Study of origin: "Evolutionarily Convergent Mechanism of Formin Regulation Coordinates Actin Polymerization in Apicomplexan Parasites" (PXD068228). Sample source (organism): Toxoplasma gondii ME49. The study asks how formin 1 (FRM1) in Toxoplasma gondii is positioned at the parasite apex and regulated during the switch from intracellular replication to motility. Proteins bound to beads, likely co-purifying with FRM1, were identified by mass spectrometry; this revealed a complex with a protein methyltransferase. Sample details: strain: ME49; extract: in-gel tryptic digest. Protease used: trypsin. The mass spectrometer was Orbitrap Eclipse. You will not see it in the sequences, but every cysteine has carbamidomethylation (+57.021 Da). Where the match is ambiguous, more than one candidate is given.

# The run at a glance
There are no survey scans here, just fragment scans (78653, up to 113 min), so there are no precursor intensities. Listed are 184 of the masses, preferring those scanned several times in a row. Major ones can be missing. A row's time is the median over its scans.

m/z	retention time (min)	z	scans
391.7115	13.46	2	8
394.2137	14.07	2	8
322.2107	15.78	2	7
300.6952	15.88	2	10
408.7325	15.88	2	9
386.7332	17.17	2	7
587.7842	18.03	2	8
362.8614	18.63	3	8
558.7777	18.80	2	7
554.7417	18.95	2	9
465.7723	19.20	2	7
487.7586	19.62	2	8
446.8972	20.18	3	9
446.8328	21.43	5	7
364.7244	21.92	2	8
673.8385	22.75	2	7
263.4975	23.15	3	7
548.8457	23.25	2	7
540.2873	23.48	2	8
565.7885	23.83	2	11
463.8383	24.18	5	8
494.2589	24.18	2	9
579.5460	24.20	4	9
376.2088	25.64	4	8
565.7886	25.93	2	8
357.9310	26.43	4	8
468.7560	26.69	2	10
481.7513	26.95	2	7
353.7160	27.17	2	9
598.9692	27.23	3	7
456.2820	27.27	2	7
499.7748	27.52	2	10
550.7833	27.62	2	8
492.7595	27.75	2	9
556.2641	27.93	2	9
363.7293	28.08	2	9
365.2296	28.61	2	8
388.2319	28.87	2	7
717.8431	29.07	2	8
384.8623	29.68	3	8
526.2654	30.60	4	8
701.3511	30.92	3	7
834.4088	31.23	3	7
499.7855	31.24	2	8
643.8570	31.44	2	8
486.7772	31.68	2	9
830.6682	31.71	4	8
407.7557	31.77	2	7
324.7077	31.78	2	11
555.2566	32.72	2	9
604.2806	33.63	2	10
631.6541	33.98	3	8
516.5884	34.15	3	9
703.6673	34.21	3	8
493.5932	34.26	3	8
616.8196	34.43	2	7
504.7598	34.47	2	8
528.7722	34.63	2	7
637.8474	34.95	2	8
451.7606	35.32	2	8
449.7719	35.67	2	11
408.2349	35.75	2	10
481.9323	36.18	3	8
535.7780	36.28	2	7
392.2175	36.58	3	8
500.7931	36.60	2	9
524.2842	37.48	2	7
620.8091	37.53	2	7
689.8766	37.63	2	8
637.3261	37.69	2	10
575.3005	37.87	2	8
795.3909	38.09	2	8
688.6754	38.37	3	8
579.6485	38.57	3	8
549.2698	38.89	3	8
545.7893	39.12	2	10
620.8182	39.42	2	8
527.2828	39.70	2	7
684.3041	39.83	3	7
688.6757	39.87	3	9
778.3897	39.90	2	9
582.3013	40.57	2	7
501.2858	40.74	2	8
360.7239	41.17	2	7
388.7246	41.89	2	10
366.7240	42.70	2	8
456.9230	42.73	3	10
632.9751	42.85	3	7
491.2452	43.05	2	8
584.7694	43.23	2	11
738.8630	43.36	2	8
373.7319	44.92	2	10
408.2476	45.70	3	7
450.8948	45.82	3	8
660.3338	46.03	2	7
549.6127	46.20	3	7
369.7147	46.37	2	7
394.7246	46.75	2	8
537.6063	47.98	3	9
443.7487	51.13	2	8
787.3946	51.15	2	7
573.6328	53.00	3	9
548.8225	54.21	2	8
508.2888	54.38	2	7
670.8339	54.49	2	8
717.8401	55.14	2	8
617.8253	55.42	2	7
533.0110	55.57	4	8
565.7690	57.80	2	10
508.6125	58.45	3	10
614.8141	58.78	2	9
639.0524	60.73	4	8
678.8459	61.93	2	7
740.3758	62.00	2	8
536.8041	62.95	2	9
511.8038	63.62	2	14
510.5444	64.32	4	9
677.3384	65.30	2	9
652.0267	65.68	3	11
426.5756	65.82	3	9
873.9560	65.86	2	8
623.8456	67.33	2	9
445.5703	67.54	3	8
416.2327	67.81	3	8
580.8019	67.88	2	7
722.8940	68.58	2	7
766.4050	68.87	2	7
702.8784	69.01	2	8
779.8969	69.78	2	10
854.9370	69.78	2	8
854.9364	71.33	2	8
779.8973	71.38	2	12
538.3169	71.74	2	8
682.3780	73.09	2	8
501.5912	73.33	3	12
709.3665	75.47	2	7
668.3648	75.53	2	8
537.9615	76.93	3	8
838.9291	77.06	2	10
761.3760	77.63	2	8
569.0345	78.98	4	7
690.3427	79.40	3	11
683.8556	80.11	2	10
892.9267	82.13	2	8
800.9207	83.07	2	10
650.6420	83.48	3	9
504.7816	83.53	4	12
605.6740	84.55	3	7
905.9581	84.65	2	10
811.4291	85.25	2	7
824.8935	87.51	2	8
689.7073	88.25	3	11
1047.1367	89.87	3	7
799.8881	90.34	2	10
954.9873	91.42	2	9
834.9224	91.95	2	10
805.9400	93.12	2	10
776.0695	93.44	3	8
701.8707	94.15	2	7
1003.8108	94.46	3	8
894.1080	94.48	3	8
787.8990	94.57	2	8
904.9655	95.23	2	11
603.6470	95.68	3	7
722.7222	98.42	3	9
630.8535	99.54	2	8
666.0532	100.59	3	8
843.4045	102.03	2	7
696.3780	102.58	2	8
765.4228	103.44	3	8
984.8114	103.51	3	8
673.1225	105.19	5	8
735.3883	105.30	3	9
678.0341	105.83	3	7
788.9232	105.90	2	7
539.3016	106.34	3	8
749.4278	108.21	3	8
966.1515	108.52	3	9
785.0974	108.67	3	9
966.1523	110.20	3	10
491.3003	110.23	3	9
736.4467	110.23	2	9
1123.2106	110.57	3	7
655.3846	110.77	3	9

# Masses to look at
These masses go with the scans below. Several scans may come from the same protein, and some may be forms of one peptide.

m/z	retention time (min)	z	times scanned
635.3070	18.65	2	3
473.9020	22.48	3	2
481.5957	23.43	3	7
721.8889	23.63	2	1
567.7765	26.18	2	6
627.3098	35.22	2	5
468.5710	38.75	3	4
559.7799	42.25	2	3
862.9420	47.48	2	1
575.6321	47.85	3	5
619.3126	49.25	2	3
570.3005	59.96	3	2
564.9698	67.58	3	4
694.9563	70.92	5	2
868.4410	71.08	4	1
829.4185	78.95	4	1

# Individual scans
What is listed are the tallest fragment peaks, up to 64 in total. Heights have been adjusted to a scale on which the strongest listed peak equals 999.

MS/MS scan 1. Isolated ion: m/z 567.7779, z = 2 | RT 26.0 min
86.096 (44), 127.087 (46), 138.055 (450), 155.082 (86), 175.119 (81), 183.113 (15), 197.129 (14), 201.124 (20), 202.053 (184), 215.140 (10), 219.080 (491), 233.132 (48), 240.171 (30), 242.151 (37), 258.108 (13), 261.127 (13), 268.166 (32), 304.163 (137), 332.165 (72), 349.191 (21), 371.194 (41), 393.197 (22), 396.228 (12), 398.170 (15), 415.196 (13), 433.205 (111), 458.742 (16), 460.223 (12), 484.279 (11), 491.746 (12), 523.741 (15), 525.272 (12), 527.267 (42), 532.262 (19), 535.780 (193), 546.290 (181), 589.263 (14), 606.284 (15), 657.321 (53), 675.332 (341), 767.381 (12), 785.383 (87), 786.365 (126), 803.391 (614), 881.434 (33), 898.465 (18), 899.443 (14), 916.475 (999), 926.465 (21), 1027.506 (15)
Interpreted peaks: {"175.119": "y(1) +R", "304.163": "y(2) +E", "433.205": "y(3) +E", "546.290": "y(4) +I", "675.332": "y(5) +E", "803.391": "y(6) +Q", "916.475": "y(7) +I", "458.742": "y(7)^2", "532.262": "y(8)^2 +M[Oxidation]", "219.080": "b(2) +AM[Oxidation]", "332.165": "b(3) +I", "460.223": "b(4) +Q", "589.263": "b(5) +E", "415.196": "y(3)-H2O", "657.321": "y(5)-H2O", "785.383": "y(6)-H2O", "786.365": "y(6)-NH3", "393.197": "y(6)-H2O^2", "898.465": "y(7)-H2O", "899.443": "y(7)-NH3", "523.741": "y(8)-NH3^2", "155.082": "b(2)-CH4SO", "268.166": "b(3)-CH4SO", "396.228": "b(4)-CH4SO", "535.780": "precursor-CH4SO^2", "233.132": "int M[Oxidation]I-CO", "242.151": "int IQ", "258.108": "int QE", "261.127": "int M[Oxidation]I", "371.194": "int IQE", "484.279": "int IQEI", "86.096": "L/I immonium"}
Putative peptide: AM[Oxidation]IQEIEER
Conf.: 99%
Competing matches: none
From: Serine aminopeptidase S33 domain-containing protein (TGME49_286580, S8F5C0)

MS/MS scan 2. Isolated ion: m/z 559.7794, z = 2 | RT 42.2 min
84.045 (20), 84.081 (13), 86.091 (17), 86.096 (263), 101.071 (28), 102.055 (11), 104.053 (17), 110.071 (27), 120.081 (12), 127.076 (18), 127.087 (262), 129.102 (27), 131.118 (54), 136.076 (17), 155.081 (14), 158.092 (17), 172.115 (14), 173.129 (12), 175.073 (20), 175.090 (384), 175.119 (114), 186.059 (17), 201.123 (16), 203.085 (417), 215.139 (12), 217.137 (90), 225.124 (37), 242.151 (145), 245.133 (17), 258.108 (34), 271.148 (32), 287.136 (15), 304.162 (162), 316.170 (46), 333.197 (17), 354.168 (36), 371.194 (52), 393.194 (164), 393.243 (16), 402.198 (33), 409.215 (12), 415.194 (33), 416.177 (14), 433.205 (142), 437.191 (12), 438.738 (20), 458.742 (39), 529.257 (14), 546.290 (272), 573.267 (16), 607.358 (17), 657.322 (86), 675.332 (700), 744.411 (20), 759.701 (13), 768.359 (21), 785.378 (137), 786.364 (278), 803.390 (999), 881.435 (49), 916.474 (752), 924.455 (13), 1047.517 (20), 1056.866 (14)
Relative to scan 1, the neutral mass is about 16.00 Da lighter. The peaks in common include scan 1's y(1), y(2), y(3), y(4), y(5), y(6), y(7) and y(7)^2. Moved by the same mass: that scan's b(2) to 203.085, b(3) to 316.170, b(5) to 573.267.
Interpreted peaks: {"175.119": "y(1) +R", "304.162": "y(2) +E", "433.205": "y(3) +E", "546.290": "y(4) +I", "675.332": "y(5) +E", "803.390": "y(6) +Q", "402.198": "y(6)^2", "916.474": "y(7) +I", "458.742": "y(7)^2", "1047.517": "y(8) +M", "203.085": "b(2) +AM", "316.170": "b(3) +I", "573.267": "b(5) +QE", "158.092": "y(1)-NH3", "287.136": "y(2)-NH3", "415.194": "y(3)-H2O", "416.177": "y(3)-NH3", "657.322": "y(5)-H2O", "785.378": "y(6)-H2O", "786.364": "y(6)-NH3", "393.194": "y(6)-H2O^2", "175.090": "a(2)", "217.137": "int MI-CO", "242.151": "int IQ", "245.133": "int MI", "258.108": "int QE", "371.194": "int IQE", "84.045": "E-H2O immonium", "86.096": "L/I immonium", "101.071": "Q immonium", "102.055": "E immonium", "104.053": "M immonium"}
Putative peptide: AMIQEIEER
Conf.: 99%
Competing matches: none
From: Serine aminopeptidase S33 domain-containing protein (TGME49_286580, S8F5C0)

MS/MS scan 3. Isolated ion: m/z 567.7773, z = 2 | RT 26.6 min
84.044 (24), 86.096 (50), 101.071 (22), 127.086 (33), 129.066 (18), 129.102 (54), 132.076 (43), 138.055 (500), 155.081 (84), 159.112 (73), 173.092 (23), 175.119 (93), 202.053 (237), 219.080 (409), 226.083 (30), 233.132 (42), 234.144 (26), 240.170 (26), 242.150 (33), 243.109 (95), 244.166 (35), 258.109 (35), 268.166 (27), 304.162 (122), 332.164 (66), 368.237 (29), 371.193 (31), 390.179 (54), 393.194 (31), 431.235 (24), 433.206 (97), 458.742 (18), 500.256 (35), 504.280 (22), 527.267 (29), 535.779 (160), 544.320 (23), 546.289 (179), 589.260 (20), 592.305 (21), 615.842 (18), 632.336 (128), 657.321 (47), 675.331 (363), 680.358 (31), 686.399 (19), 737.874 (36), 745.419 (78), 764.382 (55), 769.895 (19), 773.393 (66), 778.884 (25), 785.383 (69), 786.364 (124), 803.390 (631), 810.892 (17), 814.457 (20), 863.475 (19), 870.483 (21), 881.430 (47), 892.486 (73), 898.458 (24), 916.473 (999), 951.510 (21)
Same precursor as scan 1. Recurring here: scan 1's y(1), y(2), y(3), y(4), y(5), y(6), y(7) and y(7)^2.
Interpreted peaks: {"175.119": "y(1) +R", "304.162": "y(2) +E", "433.206": "y(3) +E", "546.289": "y(4) +I", "675.331": "y(5) +E", "803.390": "y(6) +Q", "916.473": "y(7) +I", "458.742": "y(7)^2", "219.080": "b(2) +AM[Oxidation]", "332.164": "b(3) +I", "589.260": "b(5) +QE", "657.321": "y(5)-H2O", "785.383": "y(6)-H2O", "786.364": "y(6)-NH3", "393.194": "y(6)-H2O^2", "898.458": "y(7)-H2O", "155.081": "b(2)-CH4SO", "268.166": "b(3)-CH4SO", "535.779": "precursor-CH4SO^2", "242.150": "int IQ", "258.109": "int QE", "371.193": "int IQE", "84.044": "E-H2O immonium", "86.096": "L/I immonium", "101.071": "Q immonium"}
Putative peptide: AM[Oxidation]IQEIEER
Conf.: 99%
Competing matches: none
From: Serine aminopeptidase S33 domain-containing protein (TGME49_286580, S8F5C0)
Probable co-eluting peptide: SVM[Oxidation]DTVEQM[Oxidation]QHHQAAIAANR (4+, m/z 568.02): y(4) 431.235, y(5) 544.320, y(7) 686.399, y(8) 814.457, y(9) 951.510

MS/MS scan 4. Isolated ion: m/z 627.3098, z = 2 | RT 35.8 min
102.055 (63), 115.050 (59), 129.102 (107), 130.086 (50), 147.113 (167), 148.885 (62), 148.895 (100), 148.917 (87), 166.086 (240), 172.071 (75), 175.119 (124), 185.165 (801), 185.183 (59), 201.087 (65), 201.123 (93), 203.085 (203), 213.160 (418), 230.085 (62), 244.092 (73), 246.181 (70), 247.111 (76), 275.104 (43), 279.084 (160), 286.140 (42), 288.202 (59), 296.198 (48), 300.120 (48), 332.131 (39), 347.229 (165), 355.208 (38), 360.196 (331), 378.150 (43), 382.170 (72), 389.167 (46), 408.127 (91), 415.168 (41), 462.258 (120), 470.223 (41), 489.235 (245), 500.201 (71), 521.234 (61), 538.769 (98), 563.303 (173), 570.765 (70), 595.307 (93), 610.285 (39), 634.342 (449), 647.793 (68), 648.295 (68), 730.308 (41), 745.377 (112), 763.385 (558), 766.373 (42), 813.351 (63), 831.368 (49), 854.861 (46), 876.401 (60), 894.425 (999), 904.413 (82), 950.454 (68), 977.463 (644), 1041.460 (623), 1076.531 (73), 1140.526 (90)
Interpreted peaks: {"147.113": "y(1) +K", "246.181": "y(2) +V", "347.229": "y(3) +T", "462.258": "y(4) +D", "563.303": "y(5) +T", "634.342": "y(6) +A", "763.385": "y(7) +E", "894.425": "y(8) +M", "1041.460": "y(9) +M[Oxidation]", "521.234": "y(9)^2", "1140.526": "y(10) +V", "570.765": "y(10)^2", "213.160": "b(2) +IV", "360.196": "b(3) +M[Oxidation]", "129.102": "y(1)-H2O", "130.086": "y(1)-NH3", "745.377": "y(7)-H2O", "977.463": "y(9)-CH4SO", "489.235": "y(9)-CH4SO^2", "1076.531": "y(10)-CH4SO", "538.769": "y(10)-CH4SO^2", "296.198": "b(3)-CH4SO", "185.165": "a(2)", "595.307": "precursor-CH4SO^2", "201.087": "int EA", "201.123": "int TV", "247.111": "int VM[Oxidation]", "279.084": "int M[Oxidation]M", "378.150": "int VM[Oxidation]M", "389.167": "int ATDT", "408.127": "int M[Oxidation]ME", "102.055": "E immonium"}
Putative peptide: IVM[Oxidation]MEATDTVK
Conf.: 99%
Competing matches: none
From: Serine aminopeptidase S33 domain-containing protein (TGME49_286580, S8F5C0)

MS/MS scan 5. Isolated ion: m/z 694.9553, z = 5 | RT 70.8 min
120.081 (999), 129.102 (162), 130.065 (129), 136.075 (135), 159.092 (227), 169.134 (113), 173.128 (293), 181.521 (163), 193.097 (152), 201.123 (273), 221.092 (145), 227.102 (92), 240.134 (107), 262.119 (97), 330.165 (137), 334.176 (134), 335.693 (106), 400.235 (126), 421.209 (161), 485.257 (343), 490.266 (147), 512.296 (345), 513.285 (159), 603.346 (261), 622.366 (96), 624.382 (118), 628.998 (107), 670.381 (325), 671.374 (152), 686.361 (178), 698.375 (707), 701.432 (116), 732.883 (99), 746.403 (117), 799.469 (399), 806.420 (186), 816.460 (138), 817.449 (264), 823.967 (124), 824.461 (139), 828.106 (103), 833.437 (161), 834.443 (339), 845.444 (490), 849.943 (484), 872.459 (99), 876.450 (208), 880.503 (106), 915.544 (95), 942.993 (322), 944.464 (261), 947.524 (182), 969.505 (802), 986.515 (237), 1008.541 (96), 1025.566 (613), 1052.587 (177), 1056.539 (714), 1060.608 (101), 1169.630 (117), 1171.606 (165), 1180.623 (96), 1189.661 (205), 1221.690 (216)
Interpreted peaks: {"490.266": "y(4)", "603.346": "y(5) +I", "799.469": "y(7) +PV", "400.235": "y(7)^2", "1025.566": "y(9) +PE", "513.285": "y(9)^2", "1221.690": "y(11) +PV", "823.967": "y(15)^2", "1052.587": "y(19)^2", "512.296": "b(5)", "698.375": "b(6) +W", "845.444": "b(7) +F", "129.102": "y(1)-H2O", "1008.541": "y(9)-NH3", "670.381": "a(6)", "817.449": "a(7)", "120.081": "F immonium", "159.092": "W immonium"}
Putative peptide: RQLGGWFFNCTAEEKPAEKPVPEPVISQQK
Conf.: 90%
Competing matches: none
From: Serine aminopeptidase S33 domain-containing protein (TGME49_286580, S8F5C0)
Probable co-eluting peptide: GYISPYFITNSK (2+, m/z 695.36): b(2) 221.092, b(3) 334.176, b(4) 421.209, y(7) 872.459, y(8) 969.505, y(9) 1056.539, y(10) 1169.630

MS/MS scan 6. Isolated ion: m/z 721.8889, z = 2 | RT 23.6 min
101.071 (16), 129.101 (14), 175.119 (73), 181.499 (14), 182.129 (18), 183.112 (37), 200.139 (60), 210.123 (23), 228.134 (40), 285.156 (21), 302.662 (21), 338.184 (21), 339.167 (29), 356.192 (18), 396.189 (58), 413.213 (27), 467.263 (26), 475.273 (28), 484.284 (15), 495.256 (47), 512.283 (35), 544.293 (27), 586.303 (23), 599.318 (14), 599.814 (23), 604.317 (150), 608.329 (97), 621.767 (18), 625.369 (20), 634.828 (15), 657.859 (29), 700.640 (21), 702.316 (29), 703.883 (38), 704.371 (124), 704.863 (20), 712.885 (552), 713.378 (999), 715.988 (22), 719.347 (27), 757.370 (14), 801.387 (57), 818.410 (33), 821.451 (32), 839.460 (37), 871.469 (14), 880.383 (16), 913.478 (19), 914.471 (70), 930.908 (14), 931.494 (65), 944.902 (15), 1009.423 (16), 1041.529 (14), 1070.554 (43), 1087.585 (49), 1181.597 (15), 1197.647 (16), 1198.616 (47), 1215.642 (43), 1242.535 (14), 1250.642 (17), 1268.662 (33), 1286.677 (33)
Interpreted peaks: {"175.119": "y(1) +R", "475.273": "y(4) +SGR", "604.317": "y(5) +E", "719.347": "y(6) +D", "818.410": "y(7) +V", "931.494": "y(8) +I", "1087.585": "y(10) +GV", "544.293": "y(10)^2", "1215.642": "y(11) +Q", "608.329": "y(11)^2", "657.859": "y(12)^2 +V", "228.134": "b(2) +QV", "356.192": "b(3) +Q", "413.213": "b(4) +G", "512.283": "b(5) +V", "625.369": "b(6) +I", "839.460": "b(8) +VD", "1268.662": "b(12)", "634.828": "b(12)^2", "586.303": "y(5)-H2O", "702.316": "y(6)-NH3", "801.387": "y(7)-NH3", "913.478": "y(8)-H2O", "914.471": "y(8)-NH3", "1070.554": "y(10)-NH3", "1198.616": "y(11)-NH3", "599.318": "y(11)-H2O^2", "599.814": "y(11)-NH3^2", "210.123": "b(2)-H2O", "338.184": "b(3)-H2O", "339.167": "b(3)-NH3", "396.189": "b(4)-NH3", "495.256": "b(5)-NH3", "821.451": "b(8)-H2O", "1250.642": "b(12)-H2O", "101.071": "a(1)", "200.139": "a(2)", "484.284": "a(5)", "712.885": "precursor-H2O^2", "713.378": "precursor-NH3^2", "285.156": "int VQG"}
Putative peptide: QVQGVIVDESGRR
Conf.: 99%
Competing matches: none
From: Serine aminopeptidase S33 domain-containing protein (TGME49_286580, S8F5C0)

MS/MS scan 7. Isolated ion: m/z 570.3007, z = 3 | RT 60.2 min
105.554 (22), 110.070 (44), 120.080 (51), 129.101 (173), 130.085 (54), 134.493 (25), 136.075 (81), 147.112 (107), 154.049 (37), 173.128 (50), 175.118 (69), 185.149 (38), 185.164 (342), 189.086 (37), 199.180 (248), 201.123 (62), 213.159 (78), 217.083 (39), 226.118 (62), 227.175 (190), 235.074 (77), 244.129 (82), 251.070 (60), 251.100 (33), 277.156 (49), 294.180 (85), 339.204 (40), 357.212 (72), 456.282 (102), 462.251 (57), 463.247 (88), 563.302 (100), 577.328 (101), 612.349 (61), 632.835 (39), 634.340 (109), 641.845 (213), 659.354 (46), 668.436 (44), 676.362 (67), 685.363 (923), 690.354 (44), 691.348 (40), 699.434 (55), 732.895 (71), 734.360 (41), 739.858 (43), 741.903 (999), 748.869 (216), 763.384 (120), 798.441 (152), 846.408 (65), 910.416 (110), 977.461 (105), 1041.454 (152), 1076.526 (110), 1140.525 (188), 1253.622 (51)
Compared with scan 4, this peptide measures about 455.28 Da heavier. The peaks in common include scan 4's b(2), y(1), y(4), y(5), y(6), y(7), y(9) and y(10). Shifted by that mass, divided by the ion's charge: scan 4's y(9)^2 to 748.869 (y(13)^2 here).
Interpreted peaks: {"147.112": "y(1) +K", "462.251": "y(4) +DTV", "563.302": "y(5) +T", "634.340": "y(6) +A", "763.384": "y(7) +E", "910.416": "y(8) +M[Oxidation]", "1041.454": "y(9) +M", "1140.525": "y(10) +V", "1253.622": "y(11) +I", "691.348": "y(12)^2 +K", "748.869": "y(13)^2 +D", "213.159": "b(2) +LV", "456.282": "b(4) +DK", "668.436": "b(6) +IV", "129.101": "y(1)-H2O", "130.085": "y(1)-NH3", "977.461": "y(9)-CH4SO", "1076.526": "y(10)-CH4SO", "659.354": "y(12)-CH4SO^2", "739.858": "y(13)-H2O^2", "185.164": "a(2)", "357.212": "int DKI"}
Putative peptide: LVDKIVMM[Oxidation]EATDTVK
Conf.: 95%
Competing matches: none
From: Serine aminopeptidase S33 domain-containing protein (TGME49_286580, S8F5C0)

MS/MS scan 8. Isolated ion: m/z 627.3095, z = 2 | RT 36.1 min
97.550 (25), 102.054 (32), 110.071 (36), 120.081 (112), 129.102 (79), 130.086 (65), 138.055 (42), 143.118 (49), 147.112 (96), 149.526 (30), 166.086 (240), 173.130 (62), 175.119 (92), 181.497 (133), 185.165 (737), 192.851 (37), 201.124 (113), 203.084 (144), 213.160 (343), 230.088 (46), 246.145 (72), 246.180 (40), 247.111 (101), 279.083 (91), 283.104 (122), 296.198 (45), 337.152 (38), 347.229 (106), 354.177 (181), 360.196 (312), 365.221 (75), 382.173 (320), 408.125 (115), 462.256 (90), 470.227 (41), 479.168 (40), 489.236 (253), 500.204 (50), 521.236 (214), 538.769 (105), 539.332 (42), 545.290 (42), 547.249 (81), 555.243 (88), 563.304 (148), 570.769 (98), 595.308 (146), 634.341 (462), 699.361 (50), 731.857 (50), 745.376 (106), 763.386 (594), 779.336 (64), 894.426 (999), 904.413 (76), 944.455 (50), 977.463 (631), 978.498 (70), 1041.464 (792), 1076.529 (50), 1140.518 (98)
The same precursor as scan 4 and at about the same time. Shared peaks include scan 4's y(5), y(6), y(7), y(8), y(9), y(9)^2, y(10) and y(10)^2.
Interpreted peaks: {"147.112": "y(1) +K", "246.180": "y(2) +V", "347.229": "y(3) +T", "462.256": "y(4) +D", "563.304": "y(5) +T", "634.341": "y(6) +A", "763.386": "y(7) +E", "894.426": "y(8) +M", "1041.464": "y(9) +M[Oxidation]", "521.236": "y(9)^2", "1140.518": "y(10) +V", "570.769": "y(10)^2", "213.160": "b(2) +IV", "360.196": "b(3) +M[Oxidation]", "129.102": "y(1)-H2O", "130.086": "y(1)-NH3", "545.290": "y(5)-H2O", "745.376": "y(7)-H2O", "977.463": "y(9)-CH4SO", "489.236": "y(9)-CH4SO^2", "1076.529": "y(10)-CH4SO", "538.769": "y(10)-CH4SO^2", "296.198": "b(3)-CH4SO", "185.165": "a(2)", "595.308": "precursor-CH4SO^2", "173.130": "int TV-CO", "201.124": "int TV", "247.111": "int VM[Oxidation]", "279.083": "int M[Oxidation]M", "408.125": "int M[Oxidation]ME", "102.054": "E immonium"}
Putative peptide: IVM[Oxidation]MEATDTVK
Conf.: 99%
Competing matches: none
From: Serine aminopeptidase S33 domain-containing protein (TGME49_286580, S8F5C0)

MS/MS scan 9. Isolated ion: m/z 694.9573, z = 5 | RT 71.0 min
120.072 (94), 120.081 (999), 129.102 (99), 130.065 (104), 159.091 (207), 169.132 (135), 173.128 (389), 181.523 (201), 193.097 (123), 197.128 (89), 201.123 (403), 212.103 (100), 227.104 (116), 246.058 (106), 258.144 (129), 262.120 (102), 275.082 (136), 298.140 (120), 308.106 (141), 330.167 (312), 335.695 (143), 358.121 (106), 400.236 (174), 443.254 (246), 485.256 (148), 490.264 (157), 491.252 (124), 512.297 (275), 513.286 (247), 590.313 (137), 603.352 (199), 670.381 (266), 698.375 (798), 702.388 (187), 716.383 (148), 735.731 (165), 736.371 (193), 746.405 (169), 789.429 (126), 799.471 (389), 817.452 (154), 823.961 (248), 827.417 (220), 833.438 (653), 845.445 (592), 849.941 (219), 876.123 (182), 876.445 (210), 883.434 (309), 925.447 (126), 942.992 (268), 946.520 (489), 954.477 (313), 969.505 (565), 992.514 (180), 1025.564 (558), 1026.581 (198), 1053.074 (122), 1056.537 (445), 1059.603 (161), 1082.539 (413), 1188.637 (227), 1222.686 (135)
The same precursor as scan 5 and at about the same time. The peaks in common include that scan's b(7), y(4), y(5), y(7), y(7)^2, y(9), y(9)^2 and y(15)^2.
Interpreted peaks: {"490.264": "y(4)", "603.352": "y(5) +I", "799.471": "y(7) +PV", "400.236": "y(7)^2", "1025.564": "y(9) +PE", "513.286": "y(9)^2", "823.961": "y(15)^2", "735.731": "y(20)^3", "876.123": "y(23)^3 +FNC", "512.297": "b(5)", "698.375": "b(6) +W", "845.445": "b(7) +F", "992.514": "b(8) +F", "129.102": "y(1)-H2O", "258.144": "y(2)-NH3", "670.381": "a(6)", "817.452": "a(7)", "298.140": "int PAE", "120.081": "F immonium", "159.091": "W immonium"}
Putative peptide: RQLGGWFFNCTAEEKPAEKPVPEPVISQQK
Conf.: 90%
Competing matches: none
From: Serine aminopeptidase S33 domain-containing protein (TGME49_286580, S8F5C0)
Probable co-eluting peptide: FCQAFMTELSR (2+, m/z 695.32): b(2) 308.106, y(6) 736.371, y(7) 883.434, y(8) 954.477, y(9) 1082.539

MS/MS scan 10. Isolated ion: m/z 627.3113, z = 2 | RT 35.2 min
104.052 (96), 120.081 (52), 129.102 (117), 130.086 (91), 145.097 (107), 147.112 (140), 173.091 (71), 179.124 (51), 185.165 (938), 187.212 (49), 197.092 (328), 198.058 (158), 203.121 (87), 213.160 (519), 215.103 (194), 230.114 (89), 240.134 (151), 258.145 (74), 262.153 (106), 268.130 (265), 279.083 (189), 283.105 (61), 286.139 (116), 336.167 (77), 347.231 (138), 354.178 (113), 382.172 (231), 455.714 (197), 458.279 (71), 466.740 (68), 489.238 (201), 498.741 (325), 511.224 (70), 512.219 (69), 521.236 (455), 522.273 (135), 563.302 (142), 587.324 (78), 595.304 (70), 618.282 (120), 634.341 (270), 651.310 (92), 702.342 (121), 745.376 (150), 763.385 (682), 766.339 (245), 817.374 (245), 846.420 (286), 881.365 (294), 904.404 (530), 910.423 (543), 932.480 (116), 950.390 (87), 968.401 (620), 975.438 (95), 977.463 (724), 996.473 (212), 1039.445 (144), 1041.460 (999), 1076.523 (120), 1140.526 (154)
Same precursor as scan 4. A modification may sit on another residue here, which would move the fragments between the two sites. Shared peaks include that scan's y(1), y(3), y(5), y(6), y(7), y(9), y(9)^2 and y(10).
Interpreted peaks: {"147.112": "y(1) +K", "347.231": "y(3) +TV", "563.302": "y(5) +TD", "634.341": "y(6) +A", "763.385": "y(7) +E", "910.423": "y(8) +M[Oxidation]", "455.714": "y(8)^2", "1041.460": "y(9) +M", "521.236": "y(9)^2", "1140.526": "y(10) +V", "213.160": "b(2) +IV", "129.102": "y(1)-H2O", "130.086": "y(1)-NH3", "745.376": "y(7)-H2O", "846.420": "y(8)-CH4SO", "977.463": "y(9)-CH4SO", "489.238": "y(9)-CH4SO^2", "185.165": "a(2)", "145.097": "int AT-CO", "173.091": "int AT", "279.083": "int MM[Oxidation]", "104.052": "M immonium"}
Putative peptide: IVMM[Oxidation]EATDTVK
Conf.: 99%
Competing matches: none
From: Serine aminopeptidase S33 domain-containing protein (TGME49_286580, S8F5C0)

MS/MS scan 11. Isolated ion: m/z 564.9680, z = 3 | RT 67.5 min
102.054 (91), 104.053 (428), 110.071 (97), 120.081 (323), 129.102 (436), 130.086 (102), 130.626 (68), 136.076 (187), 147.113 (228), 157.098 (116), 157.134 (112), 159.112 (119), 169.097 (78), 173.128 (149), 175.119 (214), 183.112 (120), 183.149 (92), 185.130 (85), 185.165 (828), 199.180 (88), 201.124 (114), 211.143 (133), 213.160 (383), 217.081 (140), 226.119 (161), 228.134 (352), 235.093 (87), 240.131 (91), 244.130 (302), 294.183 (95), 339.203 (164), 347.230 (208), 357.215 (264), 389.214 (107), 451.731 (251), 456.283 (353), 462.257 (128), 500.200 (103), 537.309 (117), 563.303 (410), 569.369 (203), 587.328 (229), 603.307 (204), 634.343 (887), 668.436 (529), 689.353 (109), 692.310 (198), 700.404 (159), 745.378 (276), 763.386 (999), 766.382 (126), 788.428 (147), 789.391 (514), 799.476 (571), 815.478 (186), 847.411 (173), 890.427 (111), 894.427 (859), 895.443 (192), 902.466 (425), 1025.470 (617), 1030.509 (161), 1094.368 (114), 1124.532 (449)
Compared with scan 7, this peptide measures about 16.00 Da lighter. Recurring here: that scan's b(2), b(4), b(6), y(1), y(4), y(5), y(6) and y(7). Shifted by that mass: scan 7's y(8) to 894.427, y(9) to 1025.470, y(10) to 1124.532.
Interpreted peaks: {"147.113": "y(1) +K", "347.230": "y(3) +TV", "462.257": "y(4) +D", "563.303": "y(5) +T", "634.343": "y(6) +A", "763.386": "y(7) +E", "894.427": "y(8) +M", "1025.470": "y(9) +M", "1124.532": "y(10) +V", "213.160": "b(2) +LV", "456.283": "b(4) +DK", "569.369": "b(5) +I", "668.436": "b(6) +V", "799.476": "b(7) +M", "129.102": "y(1)-H2O", "130.086": "y(1)-NH3", "745.378": "y(7)-H2O", "185.165": "a(2)", "173.128": "int TV-CO", "183.112": "int TV-H2O", "201.124": "int TV", "217.081": "int TD", "244.130": "int DK", "357.215": "int DKI", "102.054": "E immonium", "104.053": "M immonium"}
Putative peptide: LVDKIVMMEATDTVK
Conf.: 99%
Competing matches: none
From: Serine aminopeptidase S33 domain-containing protein (TGME49_286580, S8F5C0)

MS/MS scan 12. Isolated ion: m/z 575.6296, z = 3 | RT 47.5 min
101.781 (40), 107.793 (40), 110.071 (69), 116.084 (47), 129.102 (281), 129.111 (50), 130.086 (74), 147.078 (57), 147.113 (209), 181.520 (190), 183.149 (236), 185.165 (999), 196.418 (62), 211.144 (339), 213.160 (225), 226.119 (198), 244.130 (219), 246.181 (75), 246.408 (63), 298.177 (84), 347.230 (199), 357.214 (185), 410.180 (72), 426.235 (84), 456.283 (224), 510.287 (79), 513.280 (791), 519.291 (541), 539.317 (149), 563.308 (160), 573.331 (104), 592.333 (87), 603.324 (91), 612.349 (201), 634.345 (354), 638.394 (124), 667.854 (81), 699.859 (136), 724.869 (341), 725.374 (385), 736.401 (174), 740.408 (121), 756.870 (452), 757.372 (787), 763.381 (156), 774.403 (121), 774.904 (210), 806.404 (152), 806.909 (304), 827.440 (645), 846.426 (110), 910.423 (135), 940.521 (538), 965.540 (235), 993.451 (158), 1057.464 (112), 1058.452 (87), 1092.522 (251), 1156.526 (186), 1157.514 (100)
Against scan 7, the neutral mass is about 15.99 Da heavier. The peaks in common include that scan's b(2), b(4), y(1), y(5), y(6), y(7) and y(8). Shifted by that mass, divided by the ion's charge: that scan's y(9) to 1057.464, y(10) to 1156.526, y(13)^2 to 756.870.
Interpreted peaks: {"147.113": "y(1) +K", "246.181": "y(2) +V", "347.230": "y(3) +T", "563.308": "y(5) +TD", "634.345": "y(6) +A", "763.381": "y(7) +E", "910.423": "y(8) +M[Oxidation]", "1057.464": "y(9) +M[Oxidation]", "1156.526": "y(10) +V", "756.870": "y(13)^2 +DKI", "806.404": "y(14)^2 +V", "213.160": "b(2) +LV", "456.283": "b(4) +DK", "129.102": "y(1)-H2O", "130.086": "y(1)-NH3", "846.426": "y(8)-CH4SO", "1092.522": "y(10)-CH4SO", "724.869": "y(13)-CH4SO^2", "774.403": "y(14)-CH4SO^2", "185.165": "a(2)", "357.214": "int DKI", "725.374": "y(13)-CH4SO^2 13C", "757.372": "y(13)^2 13C", "774.904": "y(14)-CH4SO^2 13C"}
Putative peptide: LVDKIVM[Oxidation]M[Oxidation]EATDTVK
Conf.: 99%
Competing matches: none
From: Serine aminopeptidase S33 domain-containing protein (TGME49_286580, S8F5C0)
Probable co-eluting peptide: LPLSQVPGSPR (2+, m/z 575.83): b(2) 211.144, y(5) 513.280, b(5) 539.317, y(6) 612.349, b(6) 638.394, y(7) 740.408, y(8) 827.440, y(9) 940.521

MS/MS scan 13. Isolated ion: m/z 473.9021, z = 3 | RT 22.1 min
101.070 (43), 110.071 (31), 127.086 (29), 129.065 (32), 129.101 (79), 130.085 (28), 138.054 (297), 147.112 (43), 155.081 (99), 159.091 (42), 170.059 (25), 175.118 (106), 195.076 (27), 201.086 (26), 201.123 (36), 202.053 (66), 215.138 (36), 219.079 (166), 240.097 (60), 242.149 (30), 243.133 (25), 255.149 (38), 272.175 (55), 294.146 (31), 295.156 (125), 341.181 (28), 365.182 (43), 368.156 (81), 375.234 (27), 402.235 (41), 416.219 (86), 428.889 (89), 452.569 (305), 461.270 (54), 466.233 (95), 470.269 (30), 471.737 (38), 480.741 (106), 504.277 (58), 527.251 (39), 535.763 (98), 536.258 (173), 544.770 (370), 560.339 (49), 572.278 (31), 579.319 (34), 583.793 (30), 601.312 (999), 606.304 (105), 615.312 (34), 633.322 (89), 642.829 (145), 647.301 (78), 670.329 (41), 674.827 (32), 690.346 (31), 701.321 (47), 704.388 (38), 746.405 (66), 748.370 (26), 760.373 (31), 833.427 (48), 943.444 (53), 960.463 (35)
Against scan 1, this peptide measures about 285.14 Da heavier. Recurring here: scan 1's b(2) and y(1). Moved by the same mass, divided by the ion's charge: that scan's y(5) to 960.463 (y(7) here), y(7)^2 to 601.312 (y(9)^2 here), y(8)^2 to 674.827 (y(10)^2 here).
Interpreted peaks: {"175.118": "y(1) +R", "295.156": "y(4)^2 +ERE", "416.219": "y(6)^2 +IE", "960.463": "y(7) +E", "480.741": "y(7)^2", "544.770": "y(8)^2 +Q", "601.312": "y(9)^2 +I", "674.827": "y(10)^2 +M[Oxidation]", "219.079": "b(2) +AM[Oxidation]", "572.278": "y(4)-NH3", "701.321": "y(5)-NH3", "943.444": "y(7)-NH3", "471.737": "y(7)-H2O^2", "535.763": "y(8)-H2O^2", "536.258": "y(8)-NH3^2", "642.829": "y(10)-CH4SO^2", "155.081": "b(2)-CH4SO", "452.569": "precursor-CH4SO^3", "215.138": "int EI-CO", "242.149": "int IQ", "243.133": "int EI", "101.070": "Q immonium"}
Putative peptide: AM[Oxidation]IQEIEERER
Conf.: 99%
Competing matches: none
From: Serine aminopeptidase S33 domain-containing protein (TGME49_286580, S8F5C0)

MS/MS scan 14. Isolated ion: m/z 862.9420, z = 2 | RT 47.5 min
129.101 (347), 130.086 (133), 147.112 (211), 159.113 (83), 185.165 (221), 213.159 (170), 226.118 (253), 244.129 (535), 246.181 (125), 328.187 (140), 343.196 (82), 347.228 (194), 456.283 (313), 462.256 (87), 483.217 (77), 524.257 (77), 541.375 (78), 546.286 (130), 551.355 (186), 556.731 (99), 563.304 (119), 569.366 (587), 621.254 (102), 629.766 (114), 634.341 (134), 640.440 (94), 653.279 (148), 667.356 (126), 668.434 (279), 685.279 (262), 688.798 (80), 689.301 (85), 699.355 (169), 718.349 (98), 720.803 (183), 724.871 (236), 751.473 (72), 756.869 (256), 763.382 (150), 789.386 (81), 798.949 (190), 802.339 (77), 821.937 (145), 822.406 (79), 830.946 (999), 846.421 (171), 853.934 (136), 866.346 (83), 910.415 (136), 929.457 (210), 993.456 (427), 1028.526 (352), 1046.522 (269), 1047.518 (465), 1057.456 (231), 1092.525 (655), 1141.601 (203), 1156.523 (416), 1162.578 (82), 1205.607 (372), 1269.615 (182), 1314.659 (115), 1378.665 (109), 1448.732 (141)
The same neutral mass as scan 12, in a different charge state and at about the same time. Recurring here: that scan's y(3), y(5), y(6), y(7), y(8), y(9), y(10) and y(13)^2.
Interpreted peaks: {"147.112": "y(1) +K", "246.181": "y(2) +V", "347.228": "y(3) +T", "462.256": "y(4) +D", "563.304": "y(5) +T", "634.341": "y(6) +A", "763.382": "y(7) +E", "910.415": "y(8) +M[Oxidation]", "1057.456": "y(9) +M[Oxidation]", "1156.523": "y(10) +V", "1269.615": "y(11) +I", "699.355": "y(12)^2 +K", "756.869": "y(13)^2 +D", "213.159": "b(2) +LV", "328.187": "b(3) +D", "456.283": "b(4) +K", "569.366": "b(5) +I", "668.434": "b(6) +V", "1162.578": "b(10)", "1378.665": "b(12) +TD", "129.101": "y(1)-H2O", "130.086": "y(1)-NH3", "846.421": "y(8)-CH4SO", "993.456": "y(9)-CH4SO", "1092.525": "y(10)-CH4SO", "1205.607": "y(11)-CH4SO", "667.356": "y(12)-CH4SO^2", "1448.732": "y(13)-CH4SO", "724.871": "y(13)-CH4SO^2", "551.355": "b(5)-H2O", "751.473": "b(7)-CH4SO", "1314.659": "b(12)-CH4SO", "185.165": "a(2)", "541.375": "a(5)", "640.440": "a(6)", "830.946": "precursor-CH4SO^2", "853.934": "precursor-H2O^2", "343.196": "int VDK"}
Putative peptide: LVDKIVM[Oxidation]M[Oxidation]EATDTVK
Conf.: 99%
Competing matches: none
From: Serine aminopeptidase S33 domain-containing protein (TGME49_286580, S8F5C0)

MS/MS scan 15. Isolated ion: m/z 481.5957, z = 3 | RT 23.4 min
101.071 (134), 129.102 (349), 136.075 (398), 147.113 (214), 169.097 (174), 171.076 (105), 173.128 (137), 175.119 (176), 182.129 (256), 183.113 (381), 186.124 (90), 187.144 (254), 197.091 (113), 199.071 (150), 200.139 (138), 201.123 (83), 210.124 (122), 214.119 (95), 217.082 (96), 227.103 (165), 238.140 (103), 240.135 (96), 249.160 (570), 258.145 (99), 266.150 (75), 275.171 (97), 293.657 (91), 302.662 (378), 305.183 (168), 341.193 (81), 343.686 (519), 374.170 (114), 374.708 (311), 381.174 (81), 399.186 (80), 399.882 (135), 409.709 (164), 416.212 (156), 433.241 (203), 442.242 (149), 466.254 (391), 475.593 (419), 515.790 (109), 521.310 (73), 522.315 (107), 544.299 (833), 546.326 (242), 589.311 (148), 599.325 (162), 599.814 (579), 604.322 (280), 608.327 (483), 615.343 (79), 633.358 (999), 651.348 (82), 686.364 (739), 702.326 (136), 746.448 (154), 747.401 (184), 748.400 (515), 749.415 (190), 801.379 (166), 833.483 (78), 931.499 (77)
The same neutral mass as scan 6, in a different charge state and at about the same time. Recurring here: that scan's y(1), y(5), y(8), y(10)^2 and y(11)^2.
Interpreted peaks: {"175.119": "y(1) +R", "238.140": "y(4)^2 +SGR", "604.322": "y(5) +E", "302.662": "y(5)^2", "409.709": "y(7)^2 +VD", "931.499": "y(8) +I", "466.254": "y(8)^2", "515.790": "y(9)^2 +V", "544.299": "y(10)^2 +G", "608.327": "y(11)^2 +Q", "293.657": "y(5)-H2O^2", "702.326": "y(6)-NH3", "801.379": "y(7)-NH3", "599.325": "y(11)-H2O^2", "599.814": "y(11)-NH3^2", "210.124": "b(2)-H2O", "101.071": "a(1)", "200.139": "a(2)", "475.593": "precursor-H2O^3"}
Putative peptide: QVQGVIVDESGRR
Conf.: 99%
Competing matches: none
From: Serine aminopeptidase S33 domain-containing protein (TGME49_286580, S8F5C0)

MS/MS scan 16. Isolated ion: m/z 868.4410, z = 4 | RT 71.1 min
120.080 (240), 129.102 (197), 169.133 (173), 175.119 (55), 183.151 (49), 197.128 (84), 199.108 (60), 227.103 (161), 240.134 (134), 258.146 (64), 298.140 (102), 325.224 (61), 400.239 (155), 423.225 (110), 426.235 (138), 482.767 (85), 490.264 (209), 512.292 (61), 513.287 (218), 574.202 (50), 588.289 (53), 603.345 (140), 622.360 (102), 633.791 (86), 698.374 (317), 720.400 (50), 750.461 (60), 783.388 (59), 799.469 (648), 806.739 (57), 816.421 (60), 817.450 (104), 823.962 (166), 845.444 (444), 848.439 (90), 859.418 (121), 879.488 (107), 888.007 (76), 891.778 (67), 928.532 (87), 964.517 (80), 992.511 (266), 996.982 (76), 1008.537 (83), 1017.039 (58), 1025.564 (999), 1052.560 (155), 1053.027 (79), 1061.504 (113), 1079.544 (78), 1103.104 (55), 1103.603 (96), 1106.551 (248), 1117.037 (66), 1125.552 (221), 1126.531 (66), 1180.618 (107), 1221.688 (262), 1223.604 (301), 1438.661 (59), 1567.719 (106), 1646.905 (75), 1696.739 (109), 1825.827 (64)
The same neutral mass as scan 5, in a different charge state and at about the same time. The peaks in common include that scan's y(4), y(5), y(7), y(7)^2, y(9), y(9)^2, y(11) and y(15)^2.
Interpreted peaks: {"490.264": "y(4)", "603.345": "y(5) +I", "799.469": "y(7) +PV", "400.239": "y(7)^2", "1025.564": "y(9) +PE", "513.287": "y(9)^2", "1221.688": "y(11) +PV", "1646.905": "y(15)", "823.962": "y(15)^2", "888.007": "y(16)^2 +K", "1017.039": "y(18)^2 +EE", "1052.560": "y(19)^2 +A", "1103.104": "y(20)^2 +T", "512.292": "b(5)", "698.374": "b(6) +W", "845.444": "b(7) +F", "423.225": "b(7)^2", "992.511": "b(8) +F", "1106.551": "b(9) +N", "633.791": "b(10)^2 +C", "1438.661": "b(12) +TA", "1567.719": "b(13) +E", "1696.739": "b(14) +E", "996.982": "b(17)^2 +KPA", "1061.504": "b(18)^2 +E", "1125.552": "b(19)^2 +K", "1223.604": "b(21)^2 +PV", "129.102": "y(1)-H2O", "258.146": "y(2)-NH3", "1008.537": "y(9)-NH3", "879.488": "y(16)-NH3^2", "1117.037": "b(19)-NH3^2", "817.450": "a(7)", "964.517": "a(8)", "169.133": "int PV-CO", "197.128": "int PV", "199.108": "int PE-CO", "227.103": "int PE", "298.140": "int PAE", "325.224": "int KPV", "426.235": "int EKPA", "622.360": "int PAEKPV", "120.080": "F immonium", "1103.603": "y(20)^2 13C"}
Putative peptide: RQLGGWFFNCTAEEKPAEKPVPEPVISQQK
Conf.: 99%
Competing matches: none
From: Serine aminopeptidase S33 domain-containing protein (TGME49_286580, S8F5C0)

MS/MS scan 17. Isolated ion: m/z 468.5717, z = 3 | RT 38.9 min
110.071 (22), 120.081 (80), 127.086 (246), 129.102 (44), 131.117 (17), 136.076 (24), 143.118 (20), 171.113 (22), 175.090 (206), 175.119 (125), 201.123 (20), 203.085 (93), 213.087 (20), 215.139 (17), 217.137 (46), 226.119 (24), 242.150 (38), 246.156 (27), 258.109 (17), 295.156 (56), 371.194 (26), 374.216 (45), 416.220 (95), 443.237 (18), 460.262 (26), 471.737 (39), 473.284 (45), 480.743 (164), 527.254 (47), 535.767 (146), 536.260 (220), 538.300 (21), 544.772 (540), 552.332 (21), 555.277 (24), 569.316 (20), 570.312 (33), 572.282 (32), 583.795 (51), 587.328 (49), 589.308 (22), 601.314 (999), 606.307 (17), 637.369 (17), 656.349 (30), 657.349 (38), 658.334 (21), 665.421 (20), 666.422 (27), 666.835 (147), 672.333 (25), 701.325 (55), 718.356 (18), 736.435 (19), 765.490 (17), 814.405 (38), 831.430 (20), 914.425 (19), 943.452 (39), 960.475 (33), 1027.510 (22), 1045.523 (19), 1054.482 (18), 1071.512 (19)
Against scan 13, the neutral mass is about 15.99 Da lighter. Recurring here: that scan's y(1), y(4)^2, y(6)^2, y(7), y(7)^2, y(8)^2 and y(9)^2. Moved by the same mass, divided by the ion's charge: scan 13's b(2) to 203.085, y(10)^2 to 666.835.
Interpreted peaks: {"175.119": "y(1) +R", "460.262": "y(3) +RE", "589.308": "y(4) +E", "295.156": "y(4)^2", "718.356": "y(5) +E", "831.430": "y(6) +I", "416.220": "y(6)^2", "960.475": "y(7) +E", "480.743": "y(7)^2", "544.772": "y(8)^2 +Q", "601.314": "y(9)^2 +I", "666.835": "y(10)^2 +M", "203.085": "b(2) +AM", "443.237": "y(3)-NH3", "572.282": "y(4)-NH3", "701.325": "y(5)-NH3", "814.405": "y(6)-NH3", "943.452": "y(7)-NH3", "471.737": "y(7)-H2O^2", "1071.512": "y(8)-NH3", "535.767": "y(8)-H2O^2", "536.260": "y(8)-NH3^2", "175.090": "a(2)", "242.150": "int IQ", "258.109": "int QE", "371.194": "int IQE"}
Putative peptide: AMIQEIEERER
Conf.: 99%
Competing matches: none
From: Serine aminopeptidase S33 domain-containing protein (TGME49_286580, S8F5C0)

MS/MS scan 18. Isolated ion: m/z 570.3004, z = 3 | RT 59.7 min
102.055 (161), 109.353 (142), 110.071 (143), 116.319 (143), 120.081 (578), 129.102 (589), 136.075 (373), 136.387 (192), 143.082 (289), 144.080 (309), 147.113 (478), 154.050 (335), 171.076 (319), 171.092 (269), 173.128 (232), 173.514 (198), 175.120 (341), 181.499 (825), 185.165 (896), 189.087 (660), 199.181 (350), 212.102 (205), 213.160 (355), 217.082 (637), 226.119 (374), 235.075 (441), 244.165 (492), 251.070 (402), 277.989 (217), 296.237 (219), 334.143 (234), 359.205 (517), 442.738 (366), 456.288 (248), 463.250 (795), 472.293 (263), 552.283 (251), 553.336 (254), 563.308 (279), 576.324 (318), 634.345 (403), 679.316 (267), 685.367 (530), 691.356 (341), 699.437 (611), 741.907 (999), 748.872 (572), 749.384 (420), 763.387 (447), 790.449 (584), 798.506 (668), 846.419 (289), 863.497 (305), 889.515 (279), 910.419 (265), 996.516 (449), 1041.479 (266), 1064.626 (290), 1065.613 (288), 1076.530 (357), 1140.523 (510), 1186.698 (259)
Same precursor as scan 7. The peaks in common include that scan's y(1), y(5), y(6), y(7), y(8), y(10), y(12)^2 and y(13)^2.
Interpreted peaks: {"147.113": "y(1) +K", "563.308": "y(5)", "634.345": "y(6) +A", "763.387": "y(7) +E", "910.419": "y(8) +M[Oxidation]", "1041.479": "y(9) +M", "1140.523": "y(10) +V", "691.356": "y(12)^2 +KI", "748.872": "y(13)^2 +D", "213.160": "b(2) +LV", "456.288": "b(4) +DK", "129.102": "y(1)-H2O", "846.419": "y(8)-CH4SO", "1076.530": "y(10)-CH4SO", "185.165": "a(2)", "472.293": "int KIVM", "102.055": "E immonium"}
Putative peptide: LVDKIVMM[Oxidation]EATDTVK
Conf.: 95%
Competing matches: none
From: Serine aminopeptidase S33 domain-containing protein (TGME49_286580, S8F5C0)

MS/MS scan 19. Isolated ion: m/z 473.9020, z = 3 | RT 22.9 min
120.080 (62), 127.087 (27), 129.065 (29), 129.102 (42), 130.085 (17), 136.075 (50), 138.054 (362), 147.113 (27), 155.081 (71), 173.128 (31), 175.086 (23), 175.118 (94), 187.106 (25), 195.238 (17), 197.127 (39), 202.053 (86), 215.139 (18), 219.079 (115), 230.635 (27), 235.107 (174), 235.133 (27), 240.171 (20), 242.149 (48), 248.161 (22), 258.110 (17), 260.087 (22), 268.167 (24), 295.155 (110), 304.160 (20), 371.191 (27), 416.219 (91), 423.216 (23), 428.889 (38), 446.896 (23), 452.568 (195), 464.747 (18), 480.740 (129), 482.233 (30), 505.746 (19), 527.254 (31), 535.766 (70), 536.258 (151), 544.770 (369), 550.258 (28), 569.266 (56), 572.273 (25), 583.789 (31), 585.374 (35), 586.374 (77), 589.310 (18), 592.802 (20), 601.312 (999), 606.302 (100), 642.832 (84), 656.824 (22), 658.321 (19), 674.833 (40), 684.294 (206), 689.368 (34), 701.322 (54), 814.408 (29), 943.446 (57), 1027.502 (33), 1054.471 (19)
Same precursor as scan 13. The peaks in common include scan 13's b(2), y(1), y(4)^2, y(6)^2, y(7)^2, y(8)^2, y(9)^2 and y(10)^2.
Interpreted peaks: {"175.118": "y(1) +R", "304.160": "y(2) +E", "230.635": "y(3)^2 +R", "589.310": "y(4) +E", "295.155": "y(4)^2", "416.219": "y(6)^2 +IE", "480.740": "y(7)^2 +E", "544.770": "y(8)^2 +Q", "601.312": "y(9)^2 +I", "674.833": "y(10)^2 +M[Oxidation]", "219.079": "b(2) +AM[Oxidation]", "572.273": "y(4)-NH3", "701.322": "y(5)-NH3", "814.408": "y(6)-NH3", "943.446": "y(7)-NH3", "535.766": "y(8)-H2O^2", "536.258": "y(8)-NH3^2", "592.802": "y(9)-NH3^2", "642.832": "y(10)-CH4SO^2", "155.081": "b(2)-CH4SO", "268.167": "b(3)-CH4SO", "550.258": "b(9)-NH3^2", "452.568": "precursor-CH4SO^3", "242.149": "int IQ", "258.110": "int QE", "371.191": "int IQE"}
Putative peptide: AM[Oxidation]IQEIEERER
Conf.: 99%
Competing matches: none
From: Serine aminopeptidase S33 domain-containing protein (TGME49_286580, S8F5C0)

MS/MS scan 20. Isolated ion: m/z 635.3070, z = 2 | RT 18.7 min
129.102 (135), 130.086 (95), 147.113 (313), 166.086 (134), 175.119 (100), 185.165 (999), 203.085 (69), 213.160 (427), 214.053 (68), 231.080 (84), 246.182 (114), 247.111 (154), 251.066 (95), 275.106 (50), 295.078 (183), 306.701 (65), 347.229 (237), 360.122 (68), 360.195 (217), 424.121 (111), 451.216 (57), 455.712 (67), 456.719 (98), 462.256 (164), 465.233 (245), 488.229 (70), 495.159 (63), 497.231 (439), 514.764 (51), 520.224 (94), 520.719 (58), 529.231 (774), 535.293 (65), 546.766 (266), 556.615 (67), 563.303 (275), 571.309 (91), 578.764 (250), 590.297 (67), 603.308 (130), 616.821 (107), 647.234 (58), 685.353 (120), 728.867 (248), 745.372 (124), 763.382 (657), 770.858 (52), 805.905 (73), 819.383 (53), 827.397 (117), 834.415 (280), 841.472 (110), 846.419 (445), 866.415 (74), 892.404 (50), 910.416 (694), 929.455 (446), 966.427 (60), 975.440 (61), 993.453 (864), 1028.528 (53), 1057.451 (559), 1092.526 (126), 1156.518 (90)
Relative to scan 10, the neutral mass is about 15.99 Da heavier. Shared peaks include that scan's b(2), y(1), y(3), y(5), y(7), y(8) and y(8)^2. Moved by the same mass, divided by the ion's charge: scan 10's y(9) to 1057.451, y(9)^2 to 529.231, y(10) to 1156.518.
Interpreted peaks: {"147.113": "y(1) +K", "246.182": "y(2) +V", "347.229": "y(3) +T", "462.256": "y(4) +D", "563.303": "y(5) +T", "763.382": "y(7) +EA", "910.416": "y(8) +M[Oxidation]", "455.712": "y(8)^2", "1057.451": "y(9) +M[Oxidation]", "529.231": "y(9)^2", "1156.518": "y(10) +V", "578.764": "y(10)^2", "213.160": "b(2) +IV", "360.195": "b(3) +M[Oxidation]", "129.102": "y(1)-H2O", "130.086": "y(1)-NH3", "745.372": "y(7)-H2O", "846.419": "y(8)-CH4SO", "892.404": "y(8)-H2O", "993.453": "y(9)-CH4SO", "497.231": "y(9)-CH4SO^2", "520.224": "y(9)-H2O^2", "520.719": "y(9)-NH3^2", "1092.526": "y(10)-CH4SO", "546.766": "y(10)-CH4SO^2", "185.165": "a(2)", "603.308": "precursor-CH4SO^2", "247.111": "int VM[Oxidation]", "295.078": "int M[Oxidation]M[Oxidation]", "424.121": "int M[Oxidation]M[Oxidation]E", "495.159": "int M[Oxidation]M[Oxidation]EA"}
Putative peptide: IVM[Oxidation]M[Oxidation]EATDTVK
Conf.: 99%
Competing matches: none
From: Serine aminopeptidase S33 domain-containing protein (TGME49_286580, S8F5C0)

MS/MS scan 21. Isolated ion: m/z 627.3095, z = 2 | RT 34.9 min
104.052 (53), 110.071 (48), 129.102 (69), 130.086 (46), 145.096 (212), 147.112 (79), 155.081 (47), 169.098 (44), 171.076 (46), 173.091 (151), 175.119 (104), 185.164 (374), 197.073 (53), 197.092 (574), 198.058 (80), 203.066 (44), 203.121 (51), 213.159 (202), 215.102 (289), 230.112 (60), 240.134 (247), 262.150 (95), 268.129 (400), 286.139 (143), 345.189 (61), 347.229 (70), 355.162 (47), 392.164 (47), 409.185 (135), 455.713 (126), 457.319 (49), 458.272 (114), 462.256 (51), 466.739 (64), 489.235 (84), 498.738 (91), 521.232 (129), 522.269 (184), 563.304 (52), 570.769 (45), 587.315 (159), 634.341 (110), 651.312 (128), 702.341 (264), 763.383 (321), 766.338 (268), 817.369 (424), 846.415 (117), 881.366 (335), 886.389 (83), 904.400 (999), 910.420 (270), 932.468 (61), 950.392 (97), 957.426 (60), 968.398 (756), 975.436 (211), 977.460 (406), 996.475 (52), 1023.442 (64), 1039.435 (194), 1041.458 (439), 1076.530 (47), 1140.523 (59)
Same precursor as scan 8. A modification may sit on another residue here, which would move the fragments between the two sites. The peaks in common include that scan's y(4), y(5), y(6), y(7), y(9), y(9)^2, y(10) and y(10)^2.
Interpreted peaks: {"147.112": "y(1) +K", "347.229": "y(3) +TV", "462.256": "y(4) +D", "563.304": "y(5) +T", "634.341": "y(6) +A", "763.383": "y(7) +E", "910.420": "y(8) +M[Oxidation]", "455.713": "y(8)^2", "1041.458": "y(9) +M", "521.232": "y(9)^2", "1140.523": "y(10) +V", "570.769": "y(10)^2", "213.159": "b(2) +IV", "129.102": "y(1)-H2O", "130.086": "y(1)-NH3", "846.415": "y(8)-CH4SO", "977.460": "y(9)-CH4SO", "1023.442": "y(9)-H2O", "489.235": "y(9)-CH4SO^2", "1076.530": "y(10)-CH4SO", "185.164": "a(2)", "104.052": "M immonium"}
Putative peptide: IVMM[Oxidation]EATDTVK
Conf.: 99%
Competing matches: none
From: Serine aminopeptidase S33 domain-containing protein (TGME49_286580, S8F5C0)

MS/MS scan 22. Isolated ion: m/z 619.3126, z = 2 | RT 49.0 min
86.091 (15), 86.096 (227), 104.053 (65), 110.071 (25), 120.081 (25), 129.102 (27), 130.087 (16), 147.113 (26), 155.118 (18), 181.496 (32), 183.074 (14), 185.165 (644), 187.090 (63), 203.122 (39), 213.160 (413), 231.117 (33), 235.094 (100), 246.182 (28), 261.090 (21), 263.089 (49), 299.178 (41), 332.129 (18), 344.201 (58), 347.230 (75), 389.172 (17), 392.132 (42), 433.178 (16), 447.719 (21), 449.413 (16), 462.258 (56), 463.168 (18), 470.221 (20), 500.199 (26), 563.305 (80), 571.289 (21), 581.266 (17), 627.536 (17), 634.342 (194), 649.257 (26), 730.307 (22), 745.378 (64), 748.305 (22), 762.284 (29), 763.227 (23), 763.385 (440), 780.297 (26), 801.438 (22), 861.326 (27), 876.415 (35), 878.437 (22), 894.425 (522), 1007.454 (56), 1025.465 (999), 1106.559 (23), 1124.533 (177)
Against scan 8, the neutral mass is about 15.99 Da lighter. The peaks in common include that scan's y(1), y(2), y(3), y(4), y(5), y(6), y(7) and y(8). Moved by the same mass: scan 8's b(3) to 344.201, y(9) to 1025.465, y(10) to 1124.533.
Interpreted peaks: {"147.113": "y(1) +K", "246.182": "y(2) +V", "347.230": "y(3) +T", "462.258": "y(4) +D", "563.305": "y(5) +T", "634.342": "y(6) +A", "763.385": "y(7) +E", "894.425": "y(8) +M", "447.719": "y(8)^2", "1025.465": "y(9) +M", "1124.533": "y(10) +V", "213.160": "b(2) +IV", "344.201": "b(3) +M", "129.102": "y(1)-H2O", "130.087": "y(1)-NH3", "745.378": "y(7)-H2O", "876.415": "y(8)-H2O", "1007.454": "y(9)-H2O", "185.165": "a(2)", "203.122": "int VM-CO", "231.117": "int VM", "235.094": "int MM-CO", "261.090": "int ME", "263.089": "int MM", "332.129": "int MEA", "392.132": "int MME", "433.178": "int MEAT", "463.168": "int MMEA", "86.096": "L/I immonium", "104.053": "M immonium"}
Putative peptide: IVMMEATDTVK
Conf.: 99%
Competing matches: none
From: Serine aminopeptidase S33 domain-containing protein (TGME49_286580, S8F5C0)

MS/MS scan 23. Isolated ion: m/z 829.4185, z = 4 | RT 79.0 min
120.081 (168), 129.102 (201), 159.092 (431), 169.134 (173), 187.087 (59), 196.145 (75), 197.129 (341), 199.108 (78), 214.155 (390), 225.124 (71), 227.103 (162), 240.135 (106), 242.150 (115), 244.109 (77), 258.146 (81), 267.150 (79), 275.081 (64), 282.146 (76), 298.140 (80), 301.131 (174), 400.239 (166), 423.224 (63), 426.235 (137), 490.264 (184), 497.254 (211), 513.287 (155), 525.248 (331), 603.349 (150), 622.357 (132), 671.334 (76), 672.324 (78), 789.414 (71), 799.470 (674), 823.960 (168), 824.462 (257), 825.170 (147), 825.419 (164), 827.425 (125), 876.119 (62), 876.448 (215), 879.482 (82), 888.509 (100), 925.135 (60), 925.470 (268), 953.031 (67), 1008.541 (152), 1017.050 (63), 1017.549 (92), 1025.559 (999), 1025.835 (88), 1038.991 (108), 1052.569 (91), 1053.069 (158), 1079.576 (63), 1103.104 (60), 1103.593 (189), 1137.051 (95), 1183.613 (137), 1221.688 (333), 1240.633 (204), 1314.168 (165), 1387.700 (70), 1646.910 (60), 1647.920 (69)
Compared with scan 16, the neutral mass is about 156.09 Da lighter. Shared peaks include that scan's y(9), y(9)^2, y(11), y(15), y(15)^2, y(18)^2, y(19)^2 and y(20)^2.
Interpreted peaks: {"490.264": "y(4)", "603.349": "y(5) +I", "799.470": "y(7) +PV", "400.239": "y(7)^2", "1025.559": "y(9) +PE", "513.287": "y(9)^2", "1221.688": "y(11) +PV", "1646.910": "y(15)", "823.960": "y(15)^2", "1017.050": "y(18)^2 +EEK", "1052.569": "y(19)^2 +A", "1103.104": "y(20)^2 +T", "876.119": "y(23)^3 +FNC", "925.135": "y(24)^3 +F", "242.150": "b(2) +QL", "129.102": "y(1)-H2O", "258.146": "y(2)-NH3", "1008.541": "y(9)-NH3", "225.124": "b(2)-NH3", "282.146": "b(3)-NH3", "525.248": "b(5)-NH3", "671.334": "b(6)-H2O", "672.324": "b(6)-NH3", "1038.991": "b(18)-NH3^2", "1137.051": "b(20)-NH3^2", "214.155": "a(2)", "825.170": "precursor-NH3^4", "169.134": "int PV-CO", "197.129": "int PV", "199.108": "int PE-CO", "227.103": "int PE", "244.109": "int GW", "275.081": "int NC", "298.140": "int PAE", "301.131": "int GGW", "423.224": "int PVPE", "426.235": "int EKPA", "622.357": "int PAEKPV", "120.081": "F immonium", "159.092": "W immonium", "824.462": "y(15)^2 13C", "825.419": "precursor-NH3^4 13C", "1017.549": "y(18)^2 13C", "1053.069": "y(19)^2 13C", "1647.920": "y(15) 13C"}
Putative peptide: QLGGWFFNCTAEEKPAEKPVPEPVISQQK
Conf.: 90%
Competing matches: none
From: Serine aminopeptidase S33 domain-containing protein (TGME49_286580, S8F5C0)

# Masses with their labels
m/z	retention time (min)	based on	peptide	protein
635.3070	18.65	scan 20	IVM[Oxidation]M[Oxidation]EATDTVK	Serine aminopeptidase S33 domain-containing protein (S8F5C0)
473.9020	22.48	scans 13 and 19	AM[Oxidation]IQEIEERER	Serine aminopeptidase S33 domain-containing protein (S8F5C0)
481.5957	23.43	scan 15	QVQGVIVDESGRR	Serine aminopeptidase S33 domain-containing protein (S8F5C0)
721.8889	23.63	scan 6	QVQGVIVDESGRR	Serine aminopeptidase S33 domain-containing protein (S8F5C0)
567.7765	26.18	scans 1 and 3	AM[Oxidation]IQEIEER	Serine aminopeptidase S33 domain-containing protein (S8F5C0)
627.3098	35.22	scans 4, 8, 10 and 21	IVM[Oxidation]MEATDTVK	Serine aminopeptidase S33 domain-containing protein (S8F5C0)
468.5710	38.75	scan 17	AMIQEIEERER	Serine aminopeptidase S33 domain-containing protein (S8F5C0)
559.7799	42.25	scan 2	AMIQEIEER	Serine aminopeptidase S33 domain-containing protein (S8F5C0)
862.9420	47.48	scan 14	LVDKIVM[Oxidation]M[Oxidation]EATDTVK	Serine aminopeptidase S33 domain-containing protein (S8F5C0)
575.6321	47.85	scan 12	LVDKIVM[Oxidation]M[Oxidation]EATDTVK	Serine aminopeptidase S33 domain-containing protein (S8F5C0)
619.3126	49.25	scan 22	IVMMEATDTVK	Serine aminopeptidase S33 domain-containing protein (S8F5C0)
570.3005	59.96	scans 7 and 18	LVDKIVMM[Oxidation]EATDTVK	Serine aminopeptidase S33 domain-containing protein (S8F5C0)
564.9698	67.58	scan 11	LVDKIVMMEATDTVK	Serine aminopeptidase S33 domain-containing protein (S8F5C0)
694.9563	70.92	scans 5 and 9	RQLGGWFFNCTAEEKPAEKPVPEPVISQQK	Serine aminopeptidase S33 domain-containing protein (S8F5C0)
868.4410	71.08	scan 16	RQLGGWFFNCTAEEKPAEKPVPEPVISQQK	Serine aminopeptidase S33 domain-containing protein (S8F5C0)
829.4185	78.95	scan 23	QLGGWFFNCTAEEKPAEKPVPEPVISQQK	Serine aminopeptidase S33 domain-containing protein (S8F5C0)

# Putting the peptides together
- Scans 1, 2, 3, 4, 5, 6, 7, 8, 9, 10, 11, 12, 13, 14, 15, 16, 17, 18, 19, 20, 21, 22 and 23: 7 peptides of Serine aminopeptidase S33 domain-containing protein (TGME49_286580, S8F5C0). These scans cover residues 780-805, 815-844 and 849-861 of its 955 residues.